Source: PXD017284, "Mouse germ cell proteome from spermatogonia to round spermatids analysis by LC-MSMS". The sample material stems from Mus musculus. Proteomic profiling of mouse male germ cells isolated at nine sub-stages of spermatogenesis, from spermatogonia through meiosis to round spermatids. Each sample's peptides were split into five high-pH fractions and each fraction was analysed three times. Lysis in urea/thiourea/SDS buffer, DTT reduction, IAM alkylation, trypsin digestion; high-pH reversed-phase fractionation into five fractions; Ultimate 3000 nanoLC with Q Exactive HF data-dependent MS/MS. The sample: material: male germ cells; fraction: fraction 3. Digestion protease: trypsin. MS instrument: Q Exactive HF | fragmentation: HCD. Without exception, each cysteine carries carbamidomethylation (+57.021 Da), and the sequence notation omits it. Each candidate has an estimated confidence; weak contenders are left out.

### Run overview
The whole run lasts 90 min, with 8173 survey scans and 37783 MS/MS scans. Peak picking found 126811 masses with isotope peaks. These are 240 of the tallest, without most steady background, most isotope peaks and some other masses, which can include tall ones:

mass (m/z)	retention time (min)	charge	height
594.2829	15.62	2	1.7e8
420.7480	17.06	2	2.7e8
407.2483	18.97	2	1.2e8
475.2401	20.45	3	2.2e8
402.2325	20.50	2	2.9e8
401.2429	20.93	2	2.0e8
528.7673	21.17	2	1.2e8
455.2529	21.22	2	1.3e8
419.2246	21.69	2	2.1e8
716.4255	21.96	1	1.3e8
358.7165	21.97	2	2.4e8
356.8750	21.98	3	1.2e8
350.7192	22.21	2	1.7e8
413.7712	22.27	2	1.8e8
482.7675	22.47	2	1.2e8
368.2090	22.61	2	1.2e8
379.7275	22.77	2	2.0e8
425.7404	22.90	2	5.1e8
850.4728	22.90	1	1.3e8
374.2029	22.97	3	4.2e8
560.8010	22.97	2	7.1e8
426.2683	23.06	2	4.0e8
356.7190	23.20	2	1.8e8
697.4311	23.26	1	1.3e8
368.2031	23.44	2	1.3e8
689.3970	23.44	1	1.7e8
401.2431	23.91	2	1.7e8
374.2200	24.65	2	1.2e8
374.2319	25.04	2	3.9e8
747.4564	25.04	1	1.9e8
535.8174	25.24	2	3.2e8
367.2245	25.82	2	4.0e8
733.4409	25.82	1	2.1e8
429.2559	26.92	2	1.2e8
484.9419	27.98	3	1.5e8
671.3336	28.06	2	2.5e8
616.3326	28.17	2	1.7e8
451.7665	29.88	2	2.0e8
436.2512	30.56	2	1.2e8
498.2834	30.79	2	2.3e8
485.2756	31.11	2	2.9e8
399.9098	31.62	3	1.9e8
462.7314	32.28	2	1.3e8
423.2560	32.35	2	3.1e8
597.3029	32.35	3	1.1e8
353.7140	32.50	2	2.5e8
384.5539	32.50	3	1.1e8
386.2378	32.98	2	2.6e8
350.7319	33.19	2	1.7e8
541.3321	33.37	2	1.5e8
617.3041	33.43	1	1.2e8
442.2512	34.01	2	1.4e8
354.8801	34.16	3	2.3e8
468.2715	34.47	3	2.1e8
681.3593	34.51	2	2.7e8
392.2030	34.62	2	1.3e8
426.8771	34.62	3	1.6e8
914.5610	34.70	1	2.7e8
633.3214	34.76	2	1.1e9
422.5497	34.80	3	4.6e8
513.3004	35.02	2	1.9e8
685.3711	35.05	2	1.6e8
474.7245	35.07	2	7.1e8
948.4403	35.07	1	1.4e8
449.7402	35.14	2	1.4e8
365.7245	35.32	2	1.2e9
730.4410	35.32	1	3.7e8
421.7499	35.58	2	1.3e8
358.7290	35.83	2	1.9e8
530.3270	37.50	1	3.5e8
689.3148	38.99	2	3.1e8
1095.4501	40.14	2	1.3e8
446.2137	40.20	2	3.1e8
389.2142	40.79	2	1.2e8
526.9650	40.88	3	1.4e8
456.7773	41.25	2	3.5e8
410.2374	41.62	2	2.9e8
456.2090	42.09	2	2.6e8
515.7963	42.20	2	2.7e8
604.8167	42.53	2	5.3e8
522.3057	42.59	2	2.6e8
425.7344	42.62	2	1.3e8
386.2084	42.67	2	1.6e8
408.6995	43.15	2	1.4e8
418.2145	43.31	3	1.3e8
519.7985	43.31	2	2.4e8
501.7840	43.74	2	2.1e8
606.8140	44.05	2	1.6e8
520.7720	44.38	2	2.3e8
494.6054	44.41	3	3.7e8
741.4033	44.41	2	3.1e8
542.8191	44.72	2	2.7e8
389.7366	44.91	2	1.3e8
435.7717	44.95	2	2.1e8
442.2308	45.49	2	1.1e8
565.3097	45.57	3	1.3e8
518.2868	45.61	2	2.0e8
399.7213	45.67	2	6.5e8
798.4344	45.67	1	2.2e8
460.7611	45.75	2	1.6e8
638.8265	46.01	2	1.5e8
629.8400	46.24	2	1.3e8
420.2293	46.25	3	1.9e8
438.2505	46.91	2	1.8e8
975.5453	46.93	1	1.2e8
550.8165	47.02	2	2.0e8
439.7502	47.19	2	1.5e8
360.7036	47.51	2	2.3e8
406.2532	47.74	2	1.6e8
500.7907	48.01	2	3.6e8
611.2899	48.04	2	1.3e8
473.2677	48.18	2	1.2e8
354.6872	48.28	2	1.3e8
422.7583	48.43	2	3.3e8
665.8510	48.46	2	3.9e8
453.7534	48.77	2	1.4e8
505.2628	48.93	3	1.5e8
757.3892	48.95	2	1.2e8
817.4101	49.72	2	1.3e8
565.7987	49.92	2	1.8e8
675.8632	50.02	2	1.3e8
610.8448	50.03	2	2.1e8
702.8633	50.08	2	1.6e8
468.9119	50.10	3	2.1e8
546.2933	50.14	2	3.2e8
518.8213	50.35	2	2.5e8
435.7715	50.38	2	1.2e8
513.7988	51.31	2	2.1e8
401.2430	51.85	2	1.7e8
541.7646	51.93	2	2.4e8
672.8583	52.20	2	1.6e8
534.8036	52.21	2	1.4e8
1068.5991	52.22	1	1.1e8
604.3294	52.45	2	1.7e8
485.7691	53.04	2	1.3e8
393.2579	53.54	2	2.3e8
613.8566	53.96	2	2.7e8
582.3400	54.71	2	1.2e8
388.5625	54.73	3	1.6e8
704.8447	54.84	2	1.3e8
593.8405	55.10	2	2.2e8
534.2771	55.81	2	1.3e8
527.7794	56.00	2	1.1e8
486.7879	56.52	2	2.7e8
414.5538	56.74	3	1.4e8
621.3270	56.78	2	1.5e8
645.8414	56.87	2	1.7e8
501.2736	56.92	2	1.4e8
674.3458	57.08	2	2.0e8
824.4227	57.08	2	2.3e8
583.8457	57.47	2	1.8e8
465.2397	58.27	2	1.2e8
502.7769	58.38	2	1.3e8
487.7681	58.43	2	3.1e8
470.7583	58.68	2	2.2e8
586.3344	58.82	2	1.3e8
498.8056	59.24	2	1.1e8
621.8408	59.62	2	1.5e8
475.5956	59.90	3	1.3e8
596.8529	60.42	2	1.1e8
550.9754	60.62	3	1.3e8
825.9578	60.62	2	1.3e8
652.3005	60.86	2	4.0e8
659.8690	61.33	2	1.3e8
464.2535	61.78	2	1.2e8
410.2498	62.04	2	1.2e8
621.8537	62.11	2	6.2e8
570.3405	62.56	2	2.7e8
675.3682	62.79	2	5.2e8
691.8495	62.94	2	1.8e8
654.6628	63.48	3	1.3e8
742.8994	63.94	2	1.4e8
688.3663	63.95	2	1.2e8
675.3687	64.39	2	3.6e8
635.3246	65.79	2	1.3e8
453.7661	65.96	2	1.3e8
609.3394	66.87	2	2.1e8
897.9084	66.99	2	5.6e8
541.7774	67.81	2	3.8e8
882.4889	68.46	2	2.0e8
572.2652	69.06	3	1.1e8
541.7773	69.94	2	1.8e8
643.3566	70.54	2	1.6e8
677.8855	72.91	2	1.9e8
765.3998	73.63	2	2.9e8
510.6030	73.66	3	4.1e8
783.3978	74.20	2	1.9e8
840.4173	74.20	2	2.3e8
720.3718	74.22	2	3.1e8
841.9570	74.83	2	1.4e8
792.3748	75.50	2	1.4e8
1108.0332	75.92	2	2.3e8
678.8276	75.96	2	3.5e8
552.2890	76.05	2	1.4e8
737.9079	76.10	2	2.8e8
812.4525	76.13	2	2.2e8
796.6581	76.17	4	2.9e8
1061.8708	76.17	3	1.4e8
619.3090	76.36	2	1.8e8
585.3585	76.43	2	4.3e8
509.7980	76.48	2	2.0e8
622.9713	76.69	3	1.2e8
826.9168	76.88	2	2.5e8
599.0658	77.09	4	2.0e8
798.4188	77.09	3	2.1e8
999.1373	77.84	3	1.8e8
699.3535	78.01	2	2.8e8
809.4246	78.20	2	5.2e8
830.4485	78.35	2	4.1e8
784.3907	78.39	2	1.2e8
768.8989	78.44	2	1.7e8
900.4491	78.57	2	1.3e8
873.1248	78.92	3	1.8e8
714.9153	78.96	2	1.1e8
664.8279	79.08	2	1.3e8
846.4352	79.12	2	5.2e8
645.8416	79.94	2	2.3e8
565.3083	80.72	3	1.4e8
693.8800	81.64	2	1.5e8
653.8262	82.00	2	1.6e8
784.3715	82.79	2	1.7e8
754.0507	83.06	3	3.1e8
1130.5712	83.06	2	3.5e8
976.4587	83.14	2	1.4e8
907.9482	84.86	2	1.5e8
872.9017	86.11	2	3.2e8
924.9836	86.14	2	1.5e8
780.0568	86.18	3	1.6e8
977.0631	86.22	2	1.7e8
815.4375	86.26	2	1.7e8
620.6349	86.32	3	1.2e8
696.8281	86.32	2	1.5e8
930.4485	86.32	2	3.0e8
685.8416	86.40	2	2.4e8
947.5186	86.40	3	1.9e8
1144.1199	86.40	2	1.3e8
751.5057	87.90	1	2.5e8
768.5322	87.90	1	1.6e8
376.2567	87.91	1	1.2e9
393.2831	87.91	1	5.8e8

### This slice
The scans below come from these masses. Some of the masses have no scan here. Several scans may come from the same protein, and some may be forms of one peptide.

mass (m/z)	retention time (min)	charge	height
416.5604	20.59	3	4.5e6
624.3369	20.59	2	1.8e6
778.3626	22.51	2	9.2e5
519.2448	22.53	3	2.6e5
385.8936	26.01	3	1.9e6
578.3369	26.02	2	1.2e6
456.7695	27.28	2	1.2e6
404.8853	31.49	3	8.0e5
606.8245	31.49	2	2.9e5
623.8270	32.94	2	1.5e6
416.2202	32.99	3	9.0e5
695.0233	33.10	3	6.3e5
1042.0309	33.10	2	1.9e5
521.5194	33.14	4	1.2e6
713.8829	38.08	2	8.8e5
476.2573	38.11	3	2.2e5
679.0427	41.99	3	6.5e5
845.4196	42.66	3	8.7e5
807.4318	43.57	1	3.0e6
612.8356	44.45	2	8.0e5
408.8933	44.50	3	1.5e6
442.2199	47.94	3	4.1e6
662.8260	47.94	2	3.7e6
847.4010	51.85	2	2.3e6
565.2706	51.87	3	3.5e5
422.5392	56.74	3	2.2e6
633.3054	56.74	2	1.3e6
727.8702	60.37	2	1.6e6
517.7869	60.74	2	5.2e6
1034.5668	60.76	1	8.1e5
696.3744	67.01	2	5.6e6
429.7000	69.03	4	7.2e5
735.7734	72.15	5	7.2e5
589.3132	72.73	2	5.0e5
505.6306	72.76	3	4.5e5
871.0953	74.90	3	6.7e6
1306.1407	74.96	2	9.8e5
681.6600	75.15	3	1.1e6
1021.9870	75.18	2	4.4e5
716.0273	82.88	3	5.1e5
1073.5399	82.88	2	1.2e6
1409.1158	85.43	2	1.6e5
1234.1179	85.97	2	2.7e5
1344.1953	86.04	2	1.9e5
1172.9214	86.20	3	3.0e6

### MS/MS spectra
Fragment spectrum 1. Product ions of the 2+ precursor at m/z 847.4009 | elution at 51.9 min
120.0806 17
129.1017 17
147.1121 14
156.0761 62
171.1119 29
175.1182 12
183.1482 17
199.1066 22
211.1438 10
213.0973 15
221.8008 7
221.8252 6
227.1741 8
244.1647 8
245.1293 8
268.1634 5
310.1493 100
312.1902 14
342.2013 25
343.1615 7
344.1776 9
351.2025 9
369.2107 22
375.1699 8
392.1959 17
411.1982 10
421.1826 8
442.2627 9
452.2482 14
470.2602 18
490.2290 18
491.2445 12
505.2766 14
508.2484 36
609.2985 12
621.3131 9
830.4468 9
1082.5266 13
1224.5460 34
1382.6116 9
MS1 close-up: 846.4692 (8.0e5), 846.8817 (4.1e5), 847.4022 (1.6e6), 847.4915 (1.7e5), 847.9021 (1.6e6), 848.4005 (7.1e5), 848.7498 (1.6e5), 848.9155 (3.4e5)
Potential peptides:
* TPIGTPAMNMATPTPGH [99%]
Protein: Splicing factor 3B subunit 1 (Sf3b1, Q99NB9)
Interpreted peaks: y1 = 156.0761 | y2 = 213.0973 | y3 = 310.1493 | y4 = 411.1982 | y5 = 508.2484 | y6 = 609.2985 | y12 = 1224.5460 | y14 = 1382.6116 | b2 = 199.1066 | b3 = 312.1902 | b4 = 369.2107 | b5 = 470.2602 | b4-H2O = 351.2025 | b5-H2O = 452.2482 | a2 = 171.1119 | a5 = 442.2627 | int PI-CO = 183.1482 | int PI = 211.1438 | int PIG = 268.1634

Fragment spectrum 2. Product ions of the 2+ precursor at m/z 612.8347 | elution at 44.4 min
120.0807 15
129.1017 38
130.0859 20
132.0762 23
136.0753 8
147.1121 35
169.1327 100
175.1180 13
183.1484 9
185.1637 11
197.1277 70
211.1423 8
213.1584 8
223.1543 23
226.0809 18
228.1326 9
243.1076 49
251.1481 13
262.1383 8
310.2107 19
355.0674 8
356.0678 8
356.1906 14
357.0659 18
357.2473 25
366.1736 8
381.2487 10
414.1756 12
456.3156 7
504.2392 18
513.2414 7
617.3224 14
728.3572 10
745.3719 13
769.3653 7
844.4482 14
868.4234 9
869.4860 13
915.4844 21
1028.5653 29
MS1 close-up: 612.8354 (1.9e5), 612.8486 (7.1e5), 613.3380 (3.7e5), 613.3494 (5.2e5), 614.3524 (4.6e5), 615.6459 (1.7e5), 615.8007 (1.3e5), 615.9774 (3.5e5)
Potential peptides:
* NQIFHEVPLK [99%]
Protein: Little elongation complex subunit 2 (Ice2, Q3UZ18)
Interpreted peaks: y1 = 147.1121 | y3 = 357.2473 | y4 = 456.3156 | y7 = 869.4860 | b2 = 243.1076 | b3 = 356.1906 | b6 = 769.3653 | b7 = 868.4234 | y1-H2O = 129.1017 | y1-NH3 = 130.0859 | b2-NH3 = 226.0809 | int VPL = 310.2107 | int HEV = 366.1736 | int FHE = 414.1756 | int FHEV = 513.2414 | immonium F = 120.0807

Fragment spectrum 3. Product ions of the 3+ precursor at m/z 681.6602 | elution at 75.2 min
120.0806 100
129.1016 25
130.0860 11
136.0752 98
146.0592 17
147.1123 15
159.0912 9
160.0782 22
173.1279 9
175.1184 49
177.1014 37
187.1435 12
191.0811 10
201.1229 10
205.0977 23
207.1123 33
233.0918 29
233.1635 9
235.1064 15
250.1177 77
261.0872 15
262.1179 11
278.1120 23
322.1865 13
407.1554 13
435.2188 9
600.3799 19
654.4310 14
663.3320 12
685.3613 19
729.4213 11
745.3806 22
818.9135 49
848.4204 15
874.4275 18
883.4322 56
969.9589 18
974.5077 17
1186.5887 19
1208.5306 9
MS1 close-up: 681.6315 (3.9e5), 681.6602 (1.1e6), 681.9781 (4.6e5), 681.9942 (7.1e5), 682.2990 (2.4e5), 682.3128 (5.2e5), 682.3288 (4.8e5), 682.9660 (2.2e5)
Potential peptides:
* NYEFFRPDNMEAQLIR [99%]
Protein: 6-phosphofructo-2-kinase/fructose-2,6-bisphosphatase 1 (Pfkfb1, P70266)
Interpreted peaks: y1 = 175.1184 | y5 = 600.3799 | y6 = 729.4213 | y8 = 974.5077 | y10 = 1186.5887 | y12++ = 745.3806 | y13++ = 818.9135 | y14++ = 883.4322 | b2 = 278.1120 | b3 = 407.1554 | y11-NH3++ = 663.3320 | y14-H2O++ = 874.4275 | b2-NH3 = 261.0872 | a2 = 250.1177 | immonium F = 120.0806 | immonium Y = 136.0752

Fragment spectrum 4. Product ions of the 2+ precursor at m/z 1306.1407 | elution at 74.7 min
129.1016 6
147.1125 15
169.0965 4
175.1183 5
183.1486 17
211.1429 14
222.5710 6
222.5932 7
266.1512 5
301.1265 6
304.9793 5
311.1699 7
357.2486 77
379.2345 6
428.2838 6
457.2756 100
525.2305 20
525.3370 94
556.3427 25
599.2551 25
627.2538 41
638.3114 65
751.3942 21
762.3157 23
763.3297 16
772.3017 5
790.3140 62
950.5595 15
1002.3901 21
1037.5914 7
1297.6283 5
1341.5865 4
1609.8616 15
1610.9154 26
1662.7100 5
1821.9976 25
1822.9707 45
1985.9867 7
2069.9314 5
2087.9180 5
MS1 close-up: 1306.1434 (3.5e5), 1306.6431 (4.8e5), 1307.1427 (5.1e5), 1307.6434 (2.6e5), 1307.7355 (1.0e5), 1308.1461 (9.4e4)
Potential peptides:
* MTEQHYPDPIQSFSPQSIPAPLK [90%]
Protein: Phosphoribosylformylglycinamidine synthase (Pfas, Q5SUR0)
Interpreted peaks: y1 = 147.1125 | y3 = 357.2486 | y4 = 428.2838 | y5 = 525.3370 | y9 = 950.5595 | y10 = 1037.5914 | y15 = 1609.8616 | b5 = 627.2538 | b6 = 790.3140 | b8 = 1002.3901 | y1-H2O = 129.1016 | b6-H2O = 772.3017 | b18-NH3 = 2069.9314 | a5 = 599.2551 | a6 = 762.3157 | prec-NH3++ = 1297.6283 | int PA = 169.0965 | int PI-CO = 183.1486 | int PI = 211.1429 | int HY = 301.1265 | int IPAP = 379.2345 | int PDPIQS = 638.3114

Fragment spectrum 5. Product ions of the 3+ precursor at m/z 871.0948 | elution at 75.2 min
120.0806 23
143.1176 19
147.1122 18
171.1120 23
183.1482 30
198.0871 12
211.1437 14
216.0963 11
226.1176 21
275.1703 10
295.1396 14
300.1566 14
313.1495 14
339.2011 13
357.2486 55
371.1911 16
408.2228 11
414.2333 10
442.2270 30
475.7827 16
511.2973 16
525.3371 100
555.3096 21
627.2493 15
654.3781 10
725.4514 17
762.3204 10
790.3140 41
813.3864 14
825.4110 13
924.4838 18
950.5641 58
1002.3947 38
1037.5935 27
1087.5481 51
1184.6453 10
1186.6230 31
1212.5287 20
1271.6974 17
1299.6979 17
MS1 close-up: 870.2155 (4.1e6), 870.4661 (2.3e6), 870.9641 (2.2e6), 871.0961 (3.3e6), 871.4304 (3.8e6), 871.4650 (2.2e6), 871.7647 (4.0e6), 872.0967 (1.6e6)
Same neutral mass as scan 4, at another charge and at about the same time. Shared peaks include that scan's b5, b6, b8, y1, y3, y5, y9 and y10.
Potential peptides:
* MTEQHYPDPIQSFSPQSIPAPLK [99%]
Protein: Phosphoribosylformylglycinamidine synthase (Pfas, Q5SUR0)
Interpreted peaks: y1 = 147.1122 | y3 = 357.2486 | y5 = 525.3371 | y7 = 725.4514 | y9 = 950.5641 | y9++ = 475.7827 | y10 = 1037.5935 | y12 = 1271.6974 | b5 = 627.2493 | b6 = 790.3140 | b8 = 1002.3947 | b10 = 1212.5287 | a6 = 762.3204 | int PI-CO = 183.1482 | int QS-H2O = 198.0871 | int PI = 211.1437 | int QS = 216.0963 | int PQ = 226.1176 | int SPQ-H2O = 295.1396 | int SPQ = 313.1495 | int PIQ = 339.2011 | immonium F = 120.0806

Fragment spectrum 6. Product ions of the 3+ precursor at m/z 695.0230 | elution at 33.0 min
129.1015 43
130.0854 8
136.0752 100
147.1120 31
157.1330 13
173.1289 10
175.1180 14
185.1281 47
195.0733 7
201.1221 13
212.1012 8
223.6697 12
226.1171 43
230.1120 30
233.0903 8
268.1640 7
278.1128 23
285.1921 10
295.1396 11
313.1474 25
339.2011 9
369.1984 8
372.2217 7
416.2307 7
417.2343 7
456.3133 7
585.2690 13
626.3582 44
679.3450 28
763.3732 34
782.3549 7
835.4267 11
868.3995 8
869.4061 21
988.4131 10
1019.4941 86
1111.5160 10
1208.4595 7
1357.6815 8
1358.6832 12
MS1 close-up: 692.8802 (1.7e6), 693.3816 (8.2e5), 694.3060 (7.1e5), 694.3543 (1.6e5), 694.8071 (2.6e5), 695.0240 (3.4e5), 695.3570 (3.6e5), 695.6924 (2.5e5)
Potential peptides:
* IATQPTNPQLPSHISEHGR [90%]
Protein: Mitogen-activated protein kinase kinase kinase 3 (Map3k3, Q61084)
Interpreted peaks: y1 = 175.1180 | y3 = 369.1984 | y5 = 585.2690 | y7 = 835.4267 | y9 = 1019.4941 | y12 = 1357.6815 | y12++ = 679.3450 | b2 = 185.1281 | b3-H2O = 268.1640 | a2 = 157.1330 | int PTN-H2O = 295.1396 | int PTN = 313.1474 | int PQL = 339.2011 | y12 M+1 = 1358.6832

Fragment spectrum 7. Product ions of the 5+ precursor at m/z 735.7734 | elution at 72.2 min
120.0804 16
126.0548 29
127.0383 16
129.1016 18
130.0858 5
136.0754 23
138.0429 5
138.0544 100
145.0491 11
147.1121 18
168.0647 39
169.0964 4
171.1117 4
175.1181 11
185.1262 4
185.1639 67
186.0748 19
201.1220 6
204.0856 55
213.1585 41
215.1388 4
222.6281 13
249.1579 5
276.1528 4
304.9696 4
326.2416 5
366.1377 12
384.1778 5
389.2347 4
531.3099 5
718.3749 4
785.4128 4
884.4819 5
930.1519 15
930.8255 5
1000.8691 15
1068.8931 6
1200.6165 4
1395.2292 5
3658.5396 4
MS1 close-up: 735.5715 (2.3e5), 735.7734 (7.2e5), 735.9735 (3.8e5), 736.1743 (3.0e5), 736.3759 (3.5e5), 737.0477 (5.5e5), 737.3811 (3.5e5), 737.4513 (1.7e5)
Potential peptides: unassigned

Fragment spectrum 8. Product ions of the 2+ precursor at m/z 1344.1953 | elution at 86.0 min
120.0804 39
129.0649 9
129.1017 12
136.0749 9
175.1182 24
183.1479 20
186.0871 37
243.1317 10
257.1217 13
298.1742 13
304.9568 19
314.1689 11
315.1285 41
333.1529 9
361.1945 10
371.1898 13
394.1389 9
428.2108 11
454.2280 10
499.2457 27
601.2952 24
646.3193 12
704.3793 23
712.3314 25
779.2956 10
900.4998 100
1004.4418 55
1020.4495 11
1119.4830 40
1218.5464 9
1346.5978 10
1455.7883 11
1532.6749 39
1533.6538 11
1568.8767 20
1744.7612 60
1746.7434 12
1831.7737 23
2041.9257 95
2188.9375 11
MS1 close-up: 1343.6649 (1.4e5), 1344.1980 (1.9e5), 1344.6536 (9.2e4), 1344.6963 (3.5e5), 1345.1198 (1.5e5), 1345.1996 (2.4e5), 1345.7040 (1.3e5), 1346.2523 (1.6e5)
Potential peptides:
* MFDQQEIQVLISGAQVPVSLEDLK [90%]
Protein: Ubiquitin-protein ligase E3C (Ube3c, Q80U95)
Interpreted peaks: y6 = 704.3793 | y8 = 900.4998 | y14 = 1455.7883 | y15 = 1568.8767 | b3 = 394.1389 | b6 = 779.2956 | b8 = 1020.4495 | b9 = 1119.4830 | y1-H2O = 129.1017 | int GAQ = 257.1217 | int QEI = 371.1898 | int QQEI = 499.2457 | immonium F = 120.0804

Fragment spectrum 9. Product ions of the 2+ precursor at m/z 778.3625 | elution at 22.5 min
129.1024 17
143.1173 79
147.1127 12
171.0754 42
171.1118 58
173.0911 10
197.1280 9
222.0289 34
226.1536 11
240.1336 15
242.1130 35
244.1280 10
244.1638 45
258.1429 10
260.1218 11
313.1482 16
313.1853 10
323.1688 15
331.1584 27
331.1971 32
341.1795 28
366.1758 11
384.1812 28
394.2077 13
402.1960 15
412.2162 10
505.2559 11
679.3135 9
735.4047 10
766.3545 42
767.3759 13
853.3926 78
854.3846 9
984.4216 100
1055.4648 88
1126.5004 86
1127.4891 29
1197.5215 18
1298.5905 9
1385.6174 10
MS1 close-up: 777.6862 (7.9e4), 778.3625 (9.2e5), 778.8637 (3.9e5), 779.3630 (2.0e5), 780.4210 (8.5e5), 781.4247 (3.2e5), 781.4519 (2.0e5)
Potential peptides:
* AVSTAAAMSSSSSSSPK [99%]
Protein: RRM domain-containing protein (Hnrnpll, Q3UXJ3)
Interpreted peaks: y1 = 147.1127 | y2 = 244.1638 | y3 = 331.1971 | y5 = 505.2559 | y7 = 679.3135 | y8 = 766.3545 | y9 = 853.3926 | y10 = 984.4216 | y11 = 1055.4648 | y12 = 1126.5004 | y13 = 1197.5215 | y14 = 1298.5905 | y15 = 1385.6174 | b2 = 171.1118 | b3 = 258.1429 | y1-H2O = 129.1024 | y2-H2O = 226.1536 | y3-H2O = 313.1853 | b3-H2O = 240.1336 | b4-H2O = 341.1795 | b5-H2O = 412.2162 | a2 = 143.1173 | int TA = 173.0911 | int STA-H2O = 242.1130 | int TAA = 244.1280 | int STA = 260.1218 | int STAA = 331.1584

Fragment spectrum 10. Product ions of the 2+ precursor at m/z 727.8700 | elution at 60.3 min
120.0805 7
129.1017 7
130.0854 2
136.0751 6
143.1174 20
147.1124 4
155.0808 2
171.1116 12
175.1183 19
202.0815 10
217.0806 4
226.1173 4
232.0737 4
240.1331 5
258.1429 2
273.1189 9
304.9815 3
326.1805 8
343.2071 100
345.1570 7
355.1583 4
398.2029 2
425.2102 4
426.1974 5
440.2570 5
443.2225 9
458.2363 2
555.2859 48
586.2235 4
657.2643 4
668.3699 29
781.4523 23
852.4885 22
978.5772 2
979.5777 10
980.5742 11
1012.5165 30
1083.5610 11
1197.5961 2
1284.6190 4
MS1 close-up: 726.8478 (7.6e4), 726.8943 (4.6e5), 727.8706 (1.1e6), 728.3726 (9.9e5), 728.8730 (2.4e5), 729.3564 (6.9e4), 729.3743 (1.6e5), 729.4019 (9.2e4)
Potential peptides:
* GLSNACALLPDPAR [99%]
Protein: Prosaposin (Psap, Q61207)
Interpreted peaks: y1 = 175.1183 | y3 = 343.2071 | y4 = 458.2363 | y5 = 555.2859 | y6 = 668.3699 | y7 = 781.4523 | y8 = 852.4885 | y9 = 1012.5165 | y10 = 1083.5610 | y11 = 1197.5961 | y12 = 1284.6190 | b2 = 171.1116 | b3 = 258.1429 | b5 = 443.2225 | y3-NH3 = 326.1805 | b3-H2O = 240.1331 | b4-NH3 = 355.1583 | b5-H2O = 425.2102 | b5-NH3 = 426.1974 | b6-NH3 = 586.2235 | b7-NH3 = 657.2643 | a2 = 143.1174 | int SN = 202.0815 | int AC = 232.0737 | int SNA = 273.1189 | int CAL = 345.1570

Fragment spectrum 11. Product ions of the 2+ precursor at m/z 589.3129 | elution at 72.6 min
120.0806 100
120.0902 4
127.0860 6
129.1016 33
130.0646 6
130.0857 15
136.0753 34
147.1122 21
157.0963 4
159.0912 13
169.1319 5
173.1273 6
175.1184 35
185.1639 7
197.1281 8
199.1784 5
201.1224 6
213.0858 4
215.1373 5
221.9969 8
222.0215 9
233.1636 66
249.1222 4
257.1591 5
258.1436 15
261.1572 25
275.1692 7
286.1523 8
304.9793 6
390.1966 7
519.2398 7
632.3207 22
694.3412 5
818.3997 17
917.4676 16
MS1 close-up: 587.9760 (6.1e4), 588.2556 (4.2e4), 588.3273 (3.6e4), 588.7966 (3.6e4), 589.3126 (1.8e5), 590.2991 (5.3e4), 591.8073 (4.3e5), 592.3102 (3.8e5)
Potential peptides:
* FIVWLEDQK [99%]
Protein: RNA transcription, translation and transport factor protein (RTRAF, Q9CQE8)
Interpreted peaks: y1 = 147.1122 | y2 = 275.1692 | y3 = 390.1966 | y4 = 519.2398 | y5 = 632.3207 | y6 = 818.3997 | y7 = 917.4676 | b2 = 261.1572 | y1-H2O = 129.1016 | y1-NH3 = 130.0857 | y2-H2O = 257.1591 | y2-NH3 = 258.1436 | a2 = 233.1636 | int VW = 286.1523 | immonium F = 120.0806 | immonium W = 159.0912

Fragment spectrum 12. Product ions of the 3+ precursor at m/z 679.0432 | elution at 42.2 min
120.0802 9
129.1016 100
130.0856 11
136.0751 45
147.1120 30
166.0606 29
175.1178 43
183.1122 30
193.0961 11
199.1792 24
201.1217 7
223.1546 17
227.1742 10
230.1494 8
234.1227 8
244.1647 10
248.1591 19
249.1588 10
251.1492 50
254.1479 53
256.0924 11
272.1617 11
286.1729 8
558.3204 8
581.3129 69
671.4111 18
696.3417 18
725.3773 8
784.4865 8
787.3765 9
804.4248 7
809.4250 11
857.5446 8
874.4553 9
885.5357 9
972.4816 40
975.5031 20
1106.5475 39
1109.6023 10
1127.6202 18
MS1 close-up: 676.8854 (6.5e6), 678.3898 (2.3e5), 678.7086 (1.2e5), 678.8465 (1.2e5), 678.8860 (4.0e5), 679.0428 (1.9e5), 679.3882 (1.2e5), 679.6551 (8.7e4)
Potential peptides:
* KPPVSDTPANAATLIGEKPK picked at isotope +1 [90%]
Protein: DNA excision repair protein ERCC-6 (Ercc6, F8VPZ5)
Interpreted peaks: y1 = 147.1120 | y2 = 244.1647 | y4++ = 251.1492 | y5 = 558.3204 | y6 = 671.4111 | y7 = 784.4865 | y8 = 885.5357 | b7 = 725.3773 | y1-H2O = 129.1016 | y1-NH3 = 130.0856 | b8-H2O = 804.4248

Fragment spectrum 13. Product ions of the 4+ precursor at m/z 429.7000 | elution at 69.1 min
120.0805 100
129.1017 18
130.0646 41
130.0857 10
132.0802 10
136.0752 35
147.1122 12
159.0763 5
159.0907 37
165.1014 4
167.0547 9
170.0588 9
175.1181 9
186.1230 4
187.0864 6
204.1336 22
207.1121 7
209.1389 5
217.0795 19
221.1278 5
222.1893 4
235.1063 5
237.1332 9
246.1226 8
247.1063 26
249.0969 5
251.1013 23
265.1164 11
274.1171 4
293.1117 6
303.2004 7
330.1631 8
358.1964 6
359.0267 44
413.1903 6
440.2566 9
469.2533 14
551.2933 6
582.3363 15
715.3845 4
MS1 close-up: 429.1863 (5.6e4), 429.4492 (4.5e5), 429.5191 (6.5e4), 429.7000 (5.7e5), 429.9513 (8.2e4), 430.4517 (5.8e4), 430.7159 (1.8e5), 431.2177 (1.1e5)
Potential peptides:
* EYFSWEGTFQHVGK picked at isotope +1 [90%]
Protein: Elongation factor 1-gamma (Eef1g, Q9D8N0)
Interpreted peaks: y1 = 147.1122 | y2 = 204.1336 | y3 = 303.2004 | y4 = 440.2566 | y6 = 715.3845 | y6++ = 358.1964 | b2 = 293.1117 | y1-H2O = 129.1017 | y1-NH3 = 130.0857 | y2-H2O = 186.1230 | y5-NH3 = 551.2933 | a2 = 265.1164 | int GT = 159.0763 | int FS-CO = 207.1121 | int HV-CO = 209.1389 | int FS = 235.1063 | int HV = 237.1332 | int SW-CO = 246.1226 | int SW = 274.1171 | int FQH = 413.1903 | immonium F = 120.0805 | immonium Y = 136.0752 | immonium W = 159.0907

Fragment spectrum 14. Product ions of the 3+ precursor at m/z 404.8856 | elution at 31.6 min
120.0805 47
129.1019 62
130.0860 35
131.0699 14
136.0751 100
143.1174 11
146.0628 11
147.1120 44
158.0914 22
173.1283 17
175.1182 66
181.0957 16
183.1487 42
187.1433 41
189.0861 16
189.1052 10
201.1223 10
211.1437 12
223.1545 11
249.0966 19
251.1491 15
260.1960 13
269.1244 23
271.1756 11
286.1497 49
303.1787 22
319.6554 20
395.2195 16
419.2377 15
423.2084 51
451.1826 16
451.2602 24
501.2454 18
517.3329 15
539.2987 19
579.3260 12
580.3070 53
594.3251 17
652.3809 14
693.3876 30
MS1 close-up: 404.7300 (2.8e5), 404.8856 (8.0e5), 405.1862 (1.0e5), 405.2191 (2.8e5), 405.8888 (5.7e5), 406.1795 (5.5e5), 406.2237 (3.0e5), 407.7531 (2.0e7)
Potential peptides:
* ERHPLEYLR [99%]
Protein: Asparaginyl-tRNA synthetase (Nars2, Q8BGV0)
Interpreted peaks: y1 = 175.1182 | y3 = 451.2602 | y4 = 580.3070 | y5 = 693.3876 | b2 = 286.1497 | b3 = 423.2084 | y1-NH3 = 158.0914 | y2-NH3 = 271.1756 | b2-NH3 = 269.1244 | int PL-CO = 183.1487 | int PL = 211.1437 | immonium Y = 136.0751

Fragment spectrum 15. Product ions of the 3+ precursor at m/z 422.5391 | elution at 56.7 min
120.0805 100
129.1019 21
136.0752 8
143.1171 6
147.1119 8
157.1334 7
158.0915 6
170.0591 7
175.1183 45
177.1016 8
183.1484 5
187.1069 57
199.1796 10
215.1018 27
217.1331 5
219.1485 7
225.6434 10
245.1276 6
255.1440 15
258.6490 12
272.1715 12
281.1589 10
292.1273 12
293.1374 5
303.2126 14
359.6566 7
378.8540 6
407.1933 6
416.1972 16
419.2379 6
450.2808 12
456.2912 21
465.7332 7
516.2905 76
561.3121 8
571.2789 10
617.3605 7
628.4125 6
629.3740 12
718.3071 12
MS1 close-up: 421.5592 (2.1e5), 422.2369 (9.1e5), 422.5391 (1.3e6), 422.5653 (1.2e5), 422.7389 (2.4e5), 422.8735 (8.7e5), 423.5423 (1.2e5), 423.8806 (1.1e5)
Potential peptides:
* STFVLDEFKR plus an aluminium ion in place of three protons (+23.958 Da), site not determined [90%]
Protein: Elongation factor 1-gamma (Eef1g, Q9D8N0)
Interpreted peaks: y1 = 175.1183 | y2 = 303.2126 | y3 = 450.2808 | y3++ = 225.6434 | y5 = 718.3071 | y5++ = 359.6566 | y6++ = 416.1972 | y7++ = 465.7332 | y1-NH3 = 158.0915 | y3-NH3++ = 217.1331 | y4-H2O = 561.3121 | y4-H2O++ = 281.1589 | y6-H2O++ = 407.1933 | immonium F = 120.0805

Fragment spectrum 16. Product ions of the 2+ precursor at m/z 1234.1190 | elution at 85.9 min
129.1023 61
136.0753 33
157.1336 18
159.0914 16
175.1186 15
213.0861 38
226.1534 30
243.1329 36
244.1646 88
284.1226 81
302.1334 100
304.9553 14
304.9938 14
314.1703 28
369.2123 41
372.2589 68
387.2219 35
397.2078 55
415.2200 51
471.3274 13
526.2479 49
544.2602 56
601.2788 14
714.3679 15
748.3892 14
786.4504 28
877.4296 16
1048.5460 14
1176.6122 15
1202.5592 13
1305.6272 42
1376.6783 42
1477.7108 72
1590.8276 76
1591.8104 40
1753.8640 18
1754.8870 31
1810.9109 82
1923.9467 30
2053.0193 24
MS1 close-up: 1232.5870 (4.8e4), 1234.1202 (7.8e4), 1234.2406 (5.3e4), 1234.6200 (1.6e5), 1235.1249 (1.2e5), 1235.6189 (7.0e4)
Potential peptides:
* ETAIELGYLTAEQFDEWVKPK [99%]
Protein: Fumarate hydratase, mitochondrial (Fh, P97807)
Interpreted peaks: y2 = 244.1646 | y3 = 372.2589 | y4 = 471.3274 | y6 = 786.4504 | y8 = 1048.5460 | y9 = 1176.6122 | y10 = 1305.6272 | y11 = 1376.6783 | y12 = 1477.7108 | y13 = 1590.8276 | y14 = 1753.8640 | y15 = 1810.9109 | y16 = 1923.9467 | y17 = 2053.0193 | b3 = 302.1334 | b4 = 415.2200 | b5 = 544.2602 | b7 = 714.3679 | b8 = 877.4296 | y1-H2O = 129.1023 | y2-H2O = 226.1534 | b2-H2O = 213.0861 | b3-H2O = 284.1226 | b4-H2O = 397.2078 | b5-H2O = 526.2479 | a4 = 387.2219 | int IE = 243.1329 | int AIE = 314.1703 | immonium Y = 136.0753 | immonium W = 159.0914

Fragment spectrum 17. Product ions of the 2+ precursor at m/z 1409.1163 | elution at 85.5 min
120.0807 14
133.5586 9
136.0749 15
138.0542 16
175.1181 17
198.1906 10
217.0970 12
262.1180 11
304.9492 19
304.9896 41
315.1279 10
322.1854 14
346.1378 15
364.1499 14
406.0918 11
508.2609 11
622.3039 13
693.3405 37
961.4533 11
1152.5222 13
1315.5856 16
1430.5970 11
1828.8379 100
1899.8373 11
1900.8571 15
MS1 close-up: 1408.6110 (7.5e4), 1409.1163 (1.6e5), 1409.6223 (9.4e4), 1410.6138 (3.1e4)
Potential peptides:
* FSEYFNEAPSTLDYMVNDANWFR picked at isotope +1 [98%]
Protein: Testis-expressed protein 11 (Tex11, Q14AT2)
Interpreted peaks: y1 = 175.1181 | y2 = 322.1854 | y3 = 508.2609 | y4 = 622.3039 | y5 = 693.3405 | y9 = 1152.5222 | y10 = 1315.5856 | y11 = 1430.5970 | y15 = 1828.8379 | y16 = 1899.8373 | b3 = 364.1499 | b2-H2O = 217.0970 | b3-H2O = 346.1378 | int FN = 262.1180 | int NEA = 315.1279 | immonium F = 120.0807 | immonium Y = 136.0749

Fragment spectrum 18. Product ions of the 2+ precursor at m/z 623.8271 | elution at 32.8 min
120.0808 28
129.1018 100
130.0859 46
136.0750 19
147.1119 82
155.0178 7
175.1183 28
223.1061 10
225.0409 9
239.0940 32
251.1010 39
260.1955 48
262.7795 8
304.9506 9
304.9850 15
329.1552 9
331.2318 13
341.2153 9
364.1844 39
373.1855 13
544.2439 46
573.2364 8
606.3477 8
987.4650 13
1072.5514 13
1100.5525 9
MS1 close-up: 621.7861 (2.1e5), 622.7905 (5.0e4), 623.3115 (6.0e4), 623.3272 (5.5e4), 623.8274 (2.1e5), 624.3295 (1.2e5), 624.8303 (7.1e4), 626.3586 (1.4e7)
Potential peptides:
* RGDSQPFQALK [99%]
Protein: WW domain-containing adapter protein with coiled-coil (Wac, Q924H7)
Interpreted peaks: y1 = 147.1119 | y2 = 260.1955 | y3 = 331.2318 | b3 = 329.1552 | b5 = 544.2439 | b9 = 987.4650 | b10 = 1100.5525 | y1-H2O = 129.1018 | y1-NH3 = 130.0859 | a10 = 1072.5514 | int QPF = 373.1855 | immonium F = 120.0808

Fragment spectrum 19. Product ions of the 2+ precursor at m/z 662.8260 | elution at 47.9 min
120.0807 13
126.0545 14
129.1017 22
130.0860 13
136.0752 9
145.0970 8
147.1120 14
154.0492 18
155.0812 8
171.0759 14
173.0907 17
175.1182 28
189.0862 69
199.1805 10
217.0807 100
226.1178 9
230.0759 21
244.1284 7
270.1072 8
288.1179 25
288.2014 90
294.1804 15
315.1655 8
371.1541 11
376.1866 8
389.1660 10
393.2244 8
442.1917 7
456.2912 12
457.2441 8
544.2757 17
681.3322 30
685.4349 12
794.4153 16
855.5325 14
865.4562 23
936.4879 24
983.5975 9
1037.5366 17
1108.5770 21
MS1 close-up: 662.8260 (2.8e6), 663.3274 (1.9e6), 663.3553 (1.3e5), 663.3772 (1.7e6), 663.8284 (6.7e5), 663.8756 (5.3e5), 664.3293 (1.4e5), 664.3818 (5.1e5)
Potential peptides:
* SEATAAIHSYFK [99%]
Protein: Asparaginyl-tRNA synthetase (Nars2, Q8BGV0)
Interpreted peaks: y1 = 147.1120 | y2 = 294.1804 | y3 = 457.2441 | y4 = 544.2757 | y5 = 681.3322 | y6 = 794.4153 | y7 = 865.4562 | y8 = 936.4879 | y9 = 1037.5366 | y10 = 1108.5770 | b2 = 217.0807 | b3 = 288.1179 | b4 = 389.1660 | y1-H2O = 129.1017 | y1-NH3 = 130.0860 | b3-H2O = 270.1072 | b4-H2O = 371.1541 | b5-H2O = 442.1917 | a2 = 189.0862 | int AT-CO = 145.0970 | int AT-H2O = 155.0812 | int AT = 173.0907 | int ATA-H2O = 226.1178 | int ATA = 244.1284 | int ATAA = 315.1655 | int AAIH = 393.2244 | immonium F = 120.0807 | immonium Y = 136.0752

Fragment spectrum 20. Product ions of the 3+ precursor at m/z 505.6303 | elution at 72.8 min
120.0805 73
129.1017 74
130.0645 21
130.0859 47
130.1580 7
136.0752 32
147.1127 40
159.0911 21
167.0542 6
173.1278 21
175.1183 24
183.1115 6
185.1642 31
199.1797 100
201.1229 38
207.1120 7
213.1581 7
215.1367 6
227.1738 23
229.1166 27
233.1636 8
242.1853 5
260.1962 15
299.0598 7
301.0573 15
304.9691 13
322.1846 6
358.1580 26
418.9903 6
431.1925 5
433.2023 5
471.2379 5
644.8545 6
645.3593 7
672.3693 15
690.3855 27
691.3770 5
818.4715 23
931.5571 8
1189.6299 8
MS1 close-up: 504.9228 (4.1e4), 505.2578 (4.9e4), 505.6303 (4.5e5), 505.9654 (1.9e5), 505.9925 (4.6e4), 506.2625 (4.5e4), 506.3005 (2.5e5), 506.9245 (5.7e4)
Potential peptides:
* LLVEEIKGEMLLK [99%]
Protein: N-alpha-acetyltransferase 16, NatA auxiliary subunit (Naa16, Q9DBB4)
Interpreted peaks: y1 = 147.1127 | y2 = 260.1962 | y6 = 690.3855 | y7 = 818.4715 | y8 = 931.5571 | y10 = 1189.6299 | y11++ = 644.8545 | b2 = 227.1738 | y1-H2O = 129.1017 | y1-NH3 = 130.0859 | y2-H2O = 242.1853 | y6-H2O = 672.3693 | a2 = 199.1797 | int VEE = 358.1580 | int GEML = 431.1925 | int LVEE = 471.2379 | y11++ M+1 = 645.3593

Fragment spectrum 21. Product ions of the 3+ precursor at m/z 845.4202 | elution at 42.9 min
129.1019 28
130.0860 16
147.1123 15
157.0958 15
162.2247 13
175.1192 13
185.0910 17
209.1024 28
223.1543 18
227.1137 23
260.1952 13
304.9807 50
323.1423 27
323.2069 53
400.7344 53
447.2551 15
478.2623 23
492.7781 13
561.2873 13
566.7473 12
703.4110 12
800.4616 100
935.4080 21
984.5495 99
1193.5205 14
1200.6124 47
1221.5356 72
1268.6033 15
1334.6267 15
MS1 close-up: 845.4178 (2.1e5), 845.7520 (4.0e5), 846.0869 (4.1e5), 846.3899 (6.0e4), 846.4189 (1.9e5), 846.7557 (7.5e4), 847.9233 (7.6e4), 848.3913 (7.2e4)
Potential peptides:
* SRPYSAGTN[+0.9840]GTGAISEPSPPKPSFK [80%]
* none of these [20%]
Protein: Spermatogenesis-associated serine-rich protein 2 (Spats2, Q8K1N4), if the peptide is right
Interpreted peaks: y1 = 147.1123 | y4 = 478.2623 | y6 = 703.4110 | y7 = 800.4616 | y7++ = 400.7344 | y9 = 984.5495 | y9++ = 492.7781 | y11 = 1200.6124 | b9 = 935.4080 | b13 = 1221.5356 | b14 = 1334.6267 | y1-H2O = 129.1019 | y1-NH3 = 130.0860 | b2-NH3 = 227.1137 | b12-H2O++ = 566.7473 | int PS-CO = 157.0958 | int PS = 185.0910 | int PPK = 323.2069

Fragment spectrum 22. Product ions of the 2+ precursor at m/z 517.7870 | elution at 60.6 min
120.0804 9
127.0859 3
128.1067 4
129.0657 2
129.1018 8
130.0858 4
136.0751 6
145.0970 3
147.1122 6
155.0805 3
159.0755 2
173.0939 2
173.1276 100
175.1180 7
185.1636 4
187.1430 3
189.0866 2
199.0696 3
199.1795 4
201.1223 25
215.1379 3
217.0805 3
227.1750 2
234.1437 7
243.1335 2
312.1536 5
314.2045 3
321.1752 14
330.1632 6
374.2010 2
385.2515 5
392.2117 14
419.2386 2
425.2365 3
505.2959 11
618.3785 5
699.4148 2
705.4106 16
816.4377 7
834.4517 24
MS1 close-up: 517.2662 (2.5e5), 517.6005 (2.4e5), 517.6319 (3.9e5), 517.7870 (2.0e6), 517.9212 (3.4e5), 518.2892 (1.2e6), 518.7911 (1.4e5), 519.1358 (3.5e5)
Potential peptides:
* SLESLLASSK [99%]
Protein: Inactive serine/threonine-protein kinase TEX14 (Tex14, Q7M6U3)
Interpreted peaks: y1 = 147.1122 | y2 = 234.1437 | y3 = 321.1752 | y4 = 392.2117 | y5 = 505.2959 | y6 = 618.3785 | y7 = 705.4106 | y8 = 834.4517 | b2 = 201.1223 | b3 = 330.1632 | y1-H2O = 129.1018 | y1-NH3 = 130.0858 | y4-H2O = 374.2010 | y8-H2O = 816.4377 | b3-H2O = 312.1536 | a2 = 173.1276 | int AS = 159.0755 | int ES-CO = 189.0866 | int ES-H2O = 199.0696 | int LL-CO = 199.1795 | int LE-CO = 215.1379 | int ES = 217.0805 | int LL = 227.1750 | int LE = 243.1335 | int SLL = 314.2045

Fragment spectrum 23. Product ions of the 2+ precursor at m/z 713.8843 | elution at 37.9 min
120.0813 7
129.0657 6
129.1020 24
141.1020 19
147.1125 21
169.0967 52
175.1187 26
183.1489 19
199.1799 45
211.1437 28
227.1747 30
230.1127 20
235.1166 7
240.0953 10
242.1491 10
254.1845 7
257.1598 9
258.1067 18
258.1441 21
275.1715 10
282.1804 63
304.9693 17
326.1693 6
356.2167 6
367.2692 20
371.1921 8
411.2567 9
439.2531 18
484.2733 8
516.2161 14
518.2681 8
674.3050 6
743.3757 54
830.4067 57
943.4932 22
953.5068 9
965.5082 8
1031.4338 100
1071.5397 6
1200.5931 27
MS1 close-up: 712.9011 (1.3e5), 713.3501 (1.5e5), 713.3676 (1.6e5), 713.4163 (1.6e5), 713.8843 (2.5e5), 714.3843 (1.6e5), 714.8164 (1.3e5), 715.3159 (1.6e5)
Potential peptides:
* IIEQLSPQAASNR [99%]
Protein: DNA excision repair protein ERCC-6 (Ercc6, F8VPZ5)
Interpreted peaks: y1 = 175.1187 | y5 = 518.2681 | y7 = 743.3757 | y8 = 830.4067 | y9 = 943.4932 | y10 = 1071.5397 | y11 = 1200.5931 | b2 = 227.1747 | b3 = 356.2167 | b4 = 484.2733 | a2 = 199.1799 | int AAS = 230.1127 | int IEQ = 371.1921

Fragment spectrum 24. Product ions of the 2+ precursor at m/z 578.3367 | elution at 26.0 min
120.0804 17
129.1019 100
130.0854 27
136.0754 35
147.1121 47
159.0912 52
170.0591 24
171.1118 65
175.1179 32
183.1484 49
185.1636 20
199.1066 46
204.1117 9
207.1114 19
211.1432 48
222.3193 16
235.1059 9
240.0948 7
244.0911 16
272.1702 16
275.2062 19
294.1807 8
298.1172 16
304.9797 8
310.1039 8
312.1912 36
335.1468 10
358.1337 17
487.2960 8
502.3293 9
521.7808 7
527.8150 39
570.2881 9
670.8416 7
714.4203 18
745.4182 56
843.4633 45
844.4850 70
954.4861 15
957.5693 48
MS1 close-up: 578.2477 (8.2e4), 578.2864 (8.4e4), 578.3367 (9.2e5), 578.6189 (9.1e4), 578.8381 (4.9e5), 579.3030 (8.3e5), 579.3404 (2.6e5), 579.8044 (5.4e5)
Potential peptides:
* TPLVNENLKK [99%]
Protein: Centrosomal protein 43 (Cep43, Q66JX5)
Interpreted peaks: y1 = 147.1121 | y2 = 275.2062 | y4 = 502.3293 | y6 = 745.4182 | y7 = 844.4850 | y8 = 957.5693 | y9++ = 527.8150 | b2 = 199.1066 | b3 = 312.1912 | y1-H2O = 129.1019 | y1-NH3 = 130.0854 | b3-H2O = 294.1807 | a2 = 171.1118 | int PL-CO = 183.1484 | int PL = 211.1432 | int NE = 244.0911 | int NEN = 358.1337

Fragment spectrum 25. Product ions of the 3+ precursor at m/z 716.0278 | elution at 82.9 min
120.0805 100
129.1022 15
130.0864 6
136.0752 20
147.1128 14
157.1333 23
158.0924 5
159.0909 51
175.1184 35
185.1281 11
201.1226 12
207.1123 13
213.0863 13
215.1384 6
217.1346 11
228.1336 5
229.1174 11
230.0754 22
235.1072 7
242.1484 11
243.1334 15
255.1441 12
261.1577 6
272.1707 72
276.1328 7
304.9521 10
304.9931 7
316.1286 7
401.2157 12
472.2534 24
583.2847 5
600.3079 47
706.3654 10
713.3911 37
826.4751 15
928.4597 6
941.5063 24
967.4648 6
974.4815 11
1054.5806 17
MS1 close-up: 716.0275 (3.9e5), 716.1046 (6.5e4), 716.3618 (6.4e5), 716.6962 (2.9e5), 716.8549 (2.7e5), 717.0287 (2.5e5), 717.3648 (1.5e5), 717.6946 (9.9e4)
Potential peptides:
* ALWEETSFQLDLLQAEPR [99%]
Protein: Phosphoribosylformylglycinamidine synthase (Pfas, Q5SUR0)
Interpreted peaks: y1 = 175.1184 | y2 = 272.1707 | y3 = 401.2157 | y4 = 472.2534 | y5 = 600.3079 | y6 = 713.3911 | y7 = 826.4751 | y8 = 941.5063 | y9 = 1054.5806 | b2 = 185.1281 | y1-NH3 = 158.0924 | y2-NH3 = 255.1441 | y5-NH3 = 583.2847 | a2 = 157.1333 | int LD-CO = 201.1226 | int SF-CO = 207.1123 | int LD = 229.1174 | int SF = 235.1072 | int QL = 242.1484 | int FQ = 276.1328 | int WE = 316.1286 | immonium F = 120.0805 | immonium W = 159.0909

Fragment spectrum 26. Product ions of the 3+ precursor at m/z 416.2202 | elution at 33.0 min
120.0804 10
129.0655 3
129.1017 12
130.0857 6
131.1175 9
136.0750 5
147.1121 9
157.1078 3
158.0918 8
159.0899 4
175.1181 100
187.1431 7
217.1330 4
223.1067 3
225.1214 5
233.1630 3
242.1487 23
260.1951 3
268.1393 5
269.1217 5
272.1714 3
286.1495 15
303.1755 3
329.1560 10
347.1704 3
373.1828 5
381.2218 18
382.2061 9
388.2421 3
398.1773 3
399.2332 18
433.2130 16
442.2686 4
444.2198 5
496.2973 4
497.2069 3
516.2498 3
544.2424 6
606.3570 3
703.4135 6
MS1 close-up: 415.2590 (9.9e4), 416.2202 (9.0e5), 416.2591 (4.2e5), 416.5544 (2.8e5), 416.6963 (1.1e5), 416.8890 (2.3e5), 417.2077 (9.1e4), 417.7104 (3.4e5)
Potential peptides: unassigned

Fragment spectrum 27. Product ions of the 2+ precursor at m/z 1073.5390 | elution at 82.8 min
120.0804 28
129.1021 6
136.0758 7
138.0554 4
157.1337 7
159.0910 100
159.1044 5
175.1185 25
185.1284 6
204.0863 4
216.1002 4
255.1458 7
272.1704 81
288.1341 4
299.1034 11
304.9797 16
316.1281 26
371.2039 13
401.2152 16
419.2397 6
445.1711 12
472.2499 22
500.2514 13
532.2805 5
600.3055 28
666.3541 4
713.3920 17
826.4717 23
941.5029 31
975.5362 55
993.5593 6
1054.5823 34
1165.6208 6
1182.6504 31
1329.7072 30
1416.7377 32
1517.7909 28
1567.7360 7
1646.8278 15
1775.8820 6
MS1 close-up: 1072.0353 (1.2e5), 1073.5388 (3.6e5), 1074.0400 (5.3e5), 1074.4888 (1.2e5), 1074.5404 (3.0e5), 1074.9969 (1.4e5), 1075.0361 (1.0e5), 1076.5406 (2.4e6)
Same neutral mass as scan 25, in a different charge state and at about the same time. Recurring here: scan 25's y2, y3, y4, y5, y6, y7, y8 and y9.
Potential peptides:
* ALWEETSFQLDLLQAEPR [99%]
Protein: Phosphoribosylformylglycinamidine synthase (Pfas, Q5SUR0)
Interpreted peaks: y1 = 175.1185 | y2 = 272.1704 | y3 = 401.2152 | y4 = 472.2499 | y5 = 600.3055 | y6 = 713.3920 | y7 = 826.4717 | y8 = 941.5029 | y9 = 1054.5823 | y10 = 1182.6504 | y11 = 1329.7072 | y12 = 1416.7377 | y13 = 1517.7909 | y14 = 1646.8278 | y15 = 1775.8820 | b2 = 185.1284 | b3 = 371.2039 | b4 = 500.2514 | y2-NH3 = 255.1458 | y10-NH3 = 1165.6208 | a2 = 157.1337 | int WE-CO = 288.1341 | int WE = 316.1281 | int WEE = 445.1711 | immonium F = 120.0804 | immonium W = 159.0910

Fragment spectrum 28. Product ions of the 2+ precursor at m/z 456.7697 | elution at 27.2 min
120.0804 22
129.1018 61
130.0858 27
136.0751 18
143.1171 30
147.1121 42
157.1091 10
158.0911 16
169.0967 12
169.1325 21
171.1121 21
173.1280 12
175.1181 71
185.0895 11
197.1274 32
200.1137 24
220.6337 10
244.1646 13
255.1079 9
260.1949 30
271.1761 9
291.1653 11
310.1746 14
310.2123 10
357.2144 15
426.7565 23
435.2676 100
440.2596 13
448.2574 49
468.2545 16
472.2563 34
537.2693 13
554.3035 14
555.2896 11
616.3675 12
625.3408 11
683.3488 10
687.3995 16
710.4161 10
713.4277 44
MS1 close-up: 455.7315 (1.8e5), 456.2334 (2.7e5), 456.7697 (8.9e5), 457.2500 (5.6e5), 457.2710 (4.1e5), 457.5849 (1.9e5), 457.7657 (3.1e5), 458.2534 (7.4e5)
Potential peptides:
* [+42.0106]-GLRAGGALR [65%]
* none of these [35%]
Protein: Sulfiredoxin-1 (Srxn1, Q9D975), if the peptide is right
Interpreted peaks: y1 = 175.1181 | b4 = 440.2596 | b4++ = 220.6337 | b6 = 554.3035 | b7 = 625.3408 | y1-H2O = 157.1091 | y1-NH3 = 158.0911 | y2-NH3 = 271.1761 | prec-NH3++ = 448.2574
Likely co-fragmented peptide: DRPVSQPSLVGSK/3 at m/z 457.25, with y1 = 147.1121 | y3 = 291.1653 | b4 = 468.2545 | b5 = 555.2896 | b6 = 683.3488 | y7 = 687.3995

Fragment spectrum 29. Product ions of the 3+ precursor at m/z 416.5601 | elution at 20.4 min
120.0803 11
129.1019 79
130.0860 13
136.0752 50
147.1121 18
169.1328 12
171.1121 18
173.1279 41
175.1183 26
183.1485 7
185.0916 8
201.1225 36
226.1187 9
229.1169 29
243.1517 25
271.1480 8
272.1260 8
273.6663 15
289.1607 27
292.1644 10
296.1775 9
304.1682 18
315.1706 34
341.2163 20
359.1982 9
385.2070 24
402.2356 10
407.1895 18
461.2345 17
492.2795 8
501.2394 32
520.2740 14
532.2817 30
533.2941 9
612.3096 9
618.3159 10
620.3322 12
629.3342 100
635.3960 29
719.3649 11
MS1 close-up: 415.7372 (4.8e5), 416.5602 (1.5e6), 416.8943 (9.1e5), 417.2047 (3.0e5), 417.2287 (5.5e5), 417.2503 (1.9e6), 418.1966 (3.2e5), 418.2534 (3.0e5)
Potential peptides:
* YKDLVPDNRK [99%]
Protein: RNA transcription, translation and transport factor protein (RTRAF, Q9CQE8)
Interpreted peaks: y1 = 147.1121 | y4 = 532.2817 | y5 = 629.3342 | y5++ = 315.1706 | b2 = 292.1644 | b3 = 407.1895 | b4 = 520.2740 | y1-H2O = 129.1019 | y1-NH3 = 130.0860 | y5-NH3 = 612.3096 | a4 = 492.2795 | immonium Y = 136.0752

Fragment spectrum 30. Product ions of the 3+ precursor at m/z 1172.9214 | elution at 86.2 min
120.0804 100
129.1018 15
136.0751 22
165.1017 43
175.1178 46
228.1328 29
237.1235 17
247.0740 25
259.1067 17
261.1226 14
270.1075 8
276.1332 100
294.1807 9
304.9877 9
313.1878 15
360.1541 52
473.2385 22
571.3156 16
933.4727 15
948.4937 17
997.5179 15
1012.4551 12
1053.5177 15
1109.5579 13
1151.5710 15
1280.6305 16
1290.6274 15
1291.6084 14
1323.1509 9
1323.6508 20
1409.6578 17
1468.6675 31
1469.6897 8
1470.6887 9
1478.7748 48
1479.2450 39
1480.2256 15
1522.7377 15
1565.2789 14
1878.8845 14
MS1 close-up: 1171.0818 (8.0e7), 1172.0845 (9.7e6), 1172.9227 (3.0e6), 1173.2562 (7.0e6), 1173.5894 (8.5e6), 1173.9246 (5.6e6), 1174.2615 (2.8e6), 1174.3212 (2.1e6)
Potential peptides:
* FQLGDPTLNALEIWGAEYQESNALLLRPSDR [60%]
* none of these [40%]
Protein: Phosphoribosylformylglycinamidine synthase (Pfas, Q5SUR0), if the peptide is right
Interpreted peaks: y1 = 175.1178 | y19++ = 1109.5579 | y23++ = 1323.1509 | y26++ = 1478.7748 | b2 = 276.1332 | y3-NH3 = 360.1541 | b2-NH3 = 259.1067 | int LN = 228.1328 | int GDP = 270.1075 | immonium F = 120.0804 | immonium Y = 136.0751 | y23++ M+1 = 1323.6508

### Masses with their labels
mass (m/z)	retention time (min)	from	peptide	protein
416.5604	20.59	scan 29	YKDLVPDNRK	RTRAF
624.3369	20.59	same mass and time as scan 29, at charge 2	YKDLVPDNRK	RTRAF
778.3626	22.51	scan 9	AVSTAAAMSSSSSSSPK	Hnrnpll
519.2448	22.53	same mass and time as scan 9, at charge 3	AVSTAAAMSSSSSSSPK	Hnrnpll
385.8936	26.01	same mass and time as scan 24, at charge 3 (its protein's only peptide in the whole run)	TPLVNENLKK	Cep43 (rests on one peptide)
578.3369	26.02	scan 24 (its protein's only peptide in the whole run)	TPLVNENLKK	Cep43 (rests on one peptide)
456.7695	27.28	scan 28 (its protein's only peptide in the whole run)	[+42.0106]-GLRAGGALR (uncertain)	Srxn1, if the peptide is right (rests on one peptide)
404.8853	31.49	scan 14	ERHPLEYLR	Nars2
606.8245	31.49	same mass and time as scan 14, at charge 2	ERHPLEYLR	Nars2
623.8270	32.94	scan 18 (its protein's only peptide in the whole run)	RGDSQPFQALK	Wac (rests on one peptide)
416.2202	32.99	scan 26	unknown	-
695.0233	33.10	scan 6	IATQPTNPQLPSHISEHGR	Map3k3
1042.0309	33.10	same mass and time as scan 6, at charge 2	IATQPTNPQLPSHISEHGR	Map3k3
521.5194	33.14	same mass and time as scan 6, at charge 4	IATQPTNPQLPSHISEHGR	Map3k3
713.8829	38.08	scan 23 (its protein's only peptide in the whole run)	IIEQLSPQAASNR	Ercc6 (rests on one peptide)
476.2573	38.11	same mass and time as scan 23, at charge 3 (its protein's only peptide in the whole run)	IIEQLSPQAASNR	Ercc6 (rests on one peptide)
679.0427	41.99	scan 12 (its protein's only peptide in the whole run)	KPPVSDTPANAATLIGEKPK picked at isotope +1	Ercc6 (rests on one peptide)
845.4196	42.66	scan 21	SRPYSAGTN[+0.9840]GTGAISEPSPPKPSFK (uncertain)	Spats2, if the peptide is right
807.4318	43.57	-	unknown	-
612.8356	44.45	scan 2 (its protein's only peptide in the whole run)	NQIFHEVPLK	Ice2 (rests on one peptide)
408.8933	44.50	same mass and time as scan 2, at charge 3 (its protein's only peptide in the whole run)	NQIFHEVPLK	Ice2 (rests on one peptide)
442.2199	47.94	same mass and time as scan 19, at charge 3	SEATAAIHSYFK	Nars2
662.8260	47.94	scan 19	SEATAAIHSYFK	Nars2
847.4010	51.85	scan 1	TPIGTPAMNMATPTPGH	Sf3b1
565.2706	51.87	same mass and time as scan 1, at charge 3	TPIGTPAMNMATPTPGH	Sf3b1
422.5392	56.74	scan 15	STFVLDEFKR + an aluminium ion in place of three protons (+23.958 Da) (site open)	Eef1g
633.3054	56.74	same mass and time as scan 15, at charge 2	STFVLDEFKR with an aluminium ion in place of three protons (+23.958 Da); the site is not settled	Eef1g
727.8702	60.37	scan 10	GLSNACALLPDPAR	Psap
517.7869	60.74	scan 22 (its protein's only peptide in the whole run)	SLESLLASSK	Tex14 (rests on one peptide)
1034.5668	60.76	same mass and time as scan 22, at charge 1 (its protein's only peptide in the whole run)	SLESLLASSK	Tex14 (rests on one peptide)
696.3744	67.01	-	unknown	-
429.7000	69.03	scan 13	EYFSWEGTFQHVGK picked at isotope +1	Eef1g
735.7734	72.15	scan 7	unknown	-
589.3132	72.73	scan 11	FIVWLEDQK	RTRAF
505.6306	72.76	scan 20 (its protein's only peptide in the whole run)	LLVEEIKGEMLLK	Naa16 (rests on one peptide)
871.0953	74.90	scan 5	MTEQHYPDPIQSFSPQSIPAPLK	Pfas
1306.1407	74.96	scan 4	MTEQHYPDPIQSFSPQSIPAPLK	Pfas
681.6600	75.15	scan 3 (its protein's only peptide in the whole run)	NYEFFRPDNMEAQLIR	Pfkfb1 (rests on one peptide)
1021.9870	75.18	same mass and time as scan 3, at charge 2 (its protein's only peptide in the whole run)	NYEFFRPDNMEAQLIR	Pfkfb1 (rests on one peptide)
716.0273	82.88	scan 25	ALWEETSFQLDLLQAEPR	Pfas
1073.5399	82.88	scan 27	ALWEETSFQLDLLQAEPR	Pfas
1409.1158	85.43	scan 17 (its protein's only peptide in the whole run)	FSEYFNEAPSTLDYMVNDANWFR picked at isotope +1	Tex11 (rests on one peptide)
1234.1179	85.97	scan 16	ETAIELGYLTAEQFDEWVKPK	Fh
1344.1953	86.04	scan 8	MFDQQEIQVLISGAQVPVSLEDLK	Ube3c
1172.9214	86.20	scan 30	FQLGDPTLNALEIWGAEYQESNALLLRPSDR (uncertain)	Pfas, if the peptide is right

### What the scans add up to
- Scans 4, 5, 25 and 27: 2 peptides of Phosphoribosylformylglycinamidine synthase (Pfas, Q5SUR0). These scans cover residues 149-171 and 1008-1025 of its 1337 residues. Scan 30 may belong here too.
- Scans 11 and 29: 2 peptides of RNA transcription, translation and transport factor protein (RTRAF, Q9CQE8). These scans cover residues 28-36 and 99-108 of its 244 residues.
- Scans 12 and 23: 2 peptides of DNA excision repair protein ERCC-6 (Ercc6, F8VPZ5). These scans cover residues 153-165 and 1048-1067 of its 1481 residues.
- Scans 13 and 15: 2 peptides of Elongation factor 1-gamma (Eef1g, Q9D8N0). These scans cover residues 286-295 and 415-428 of its 437 residues.
- Scans 14 and 19: 2 peptides of Asparaginyl-tRNA synthetase (Nars2, Q8BGV0). These scans cover residues 132-140 and 160-171 of its 477 residues.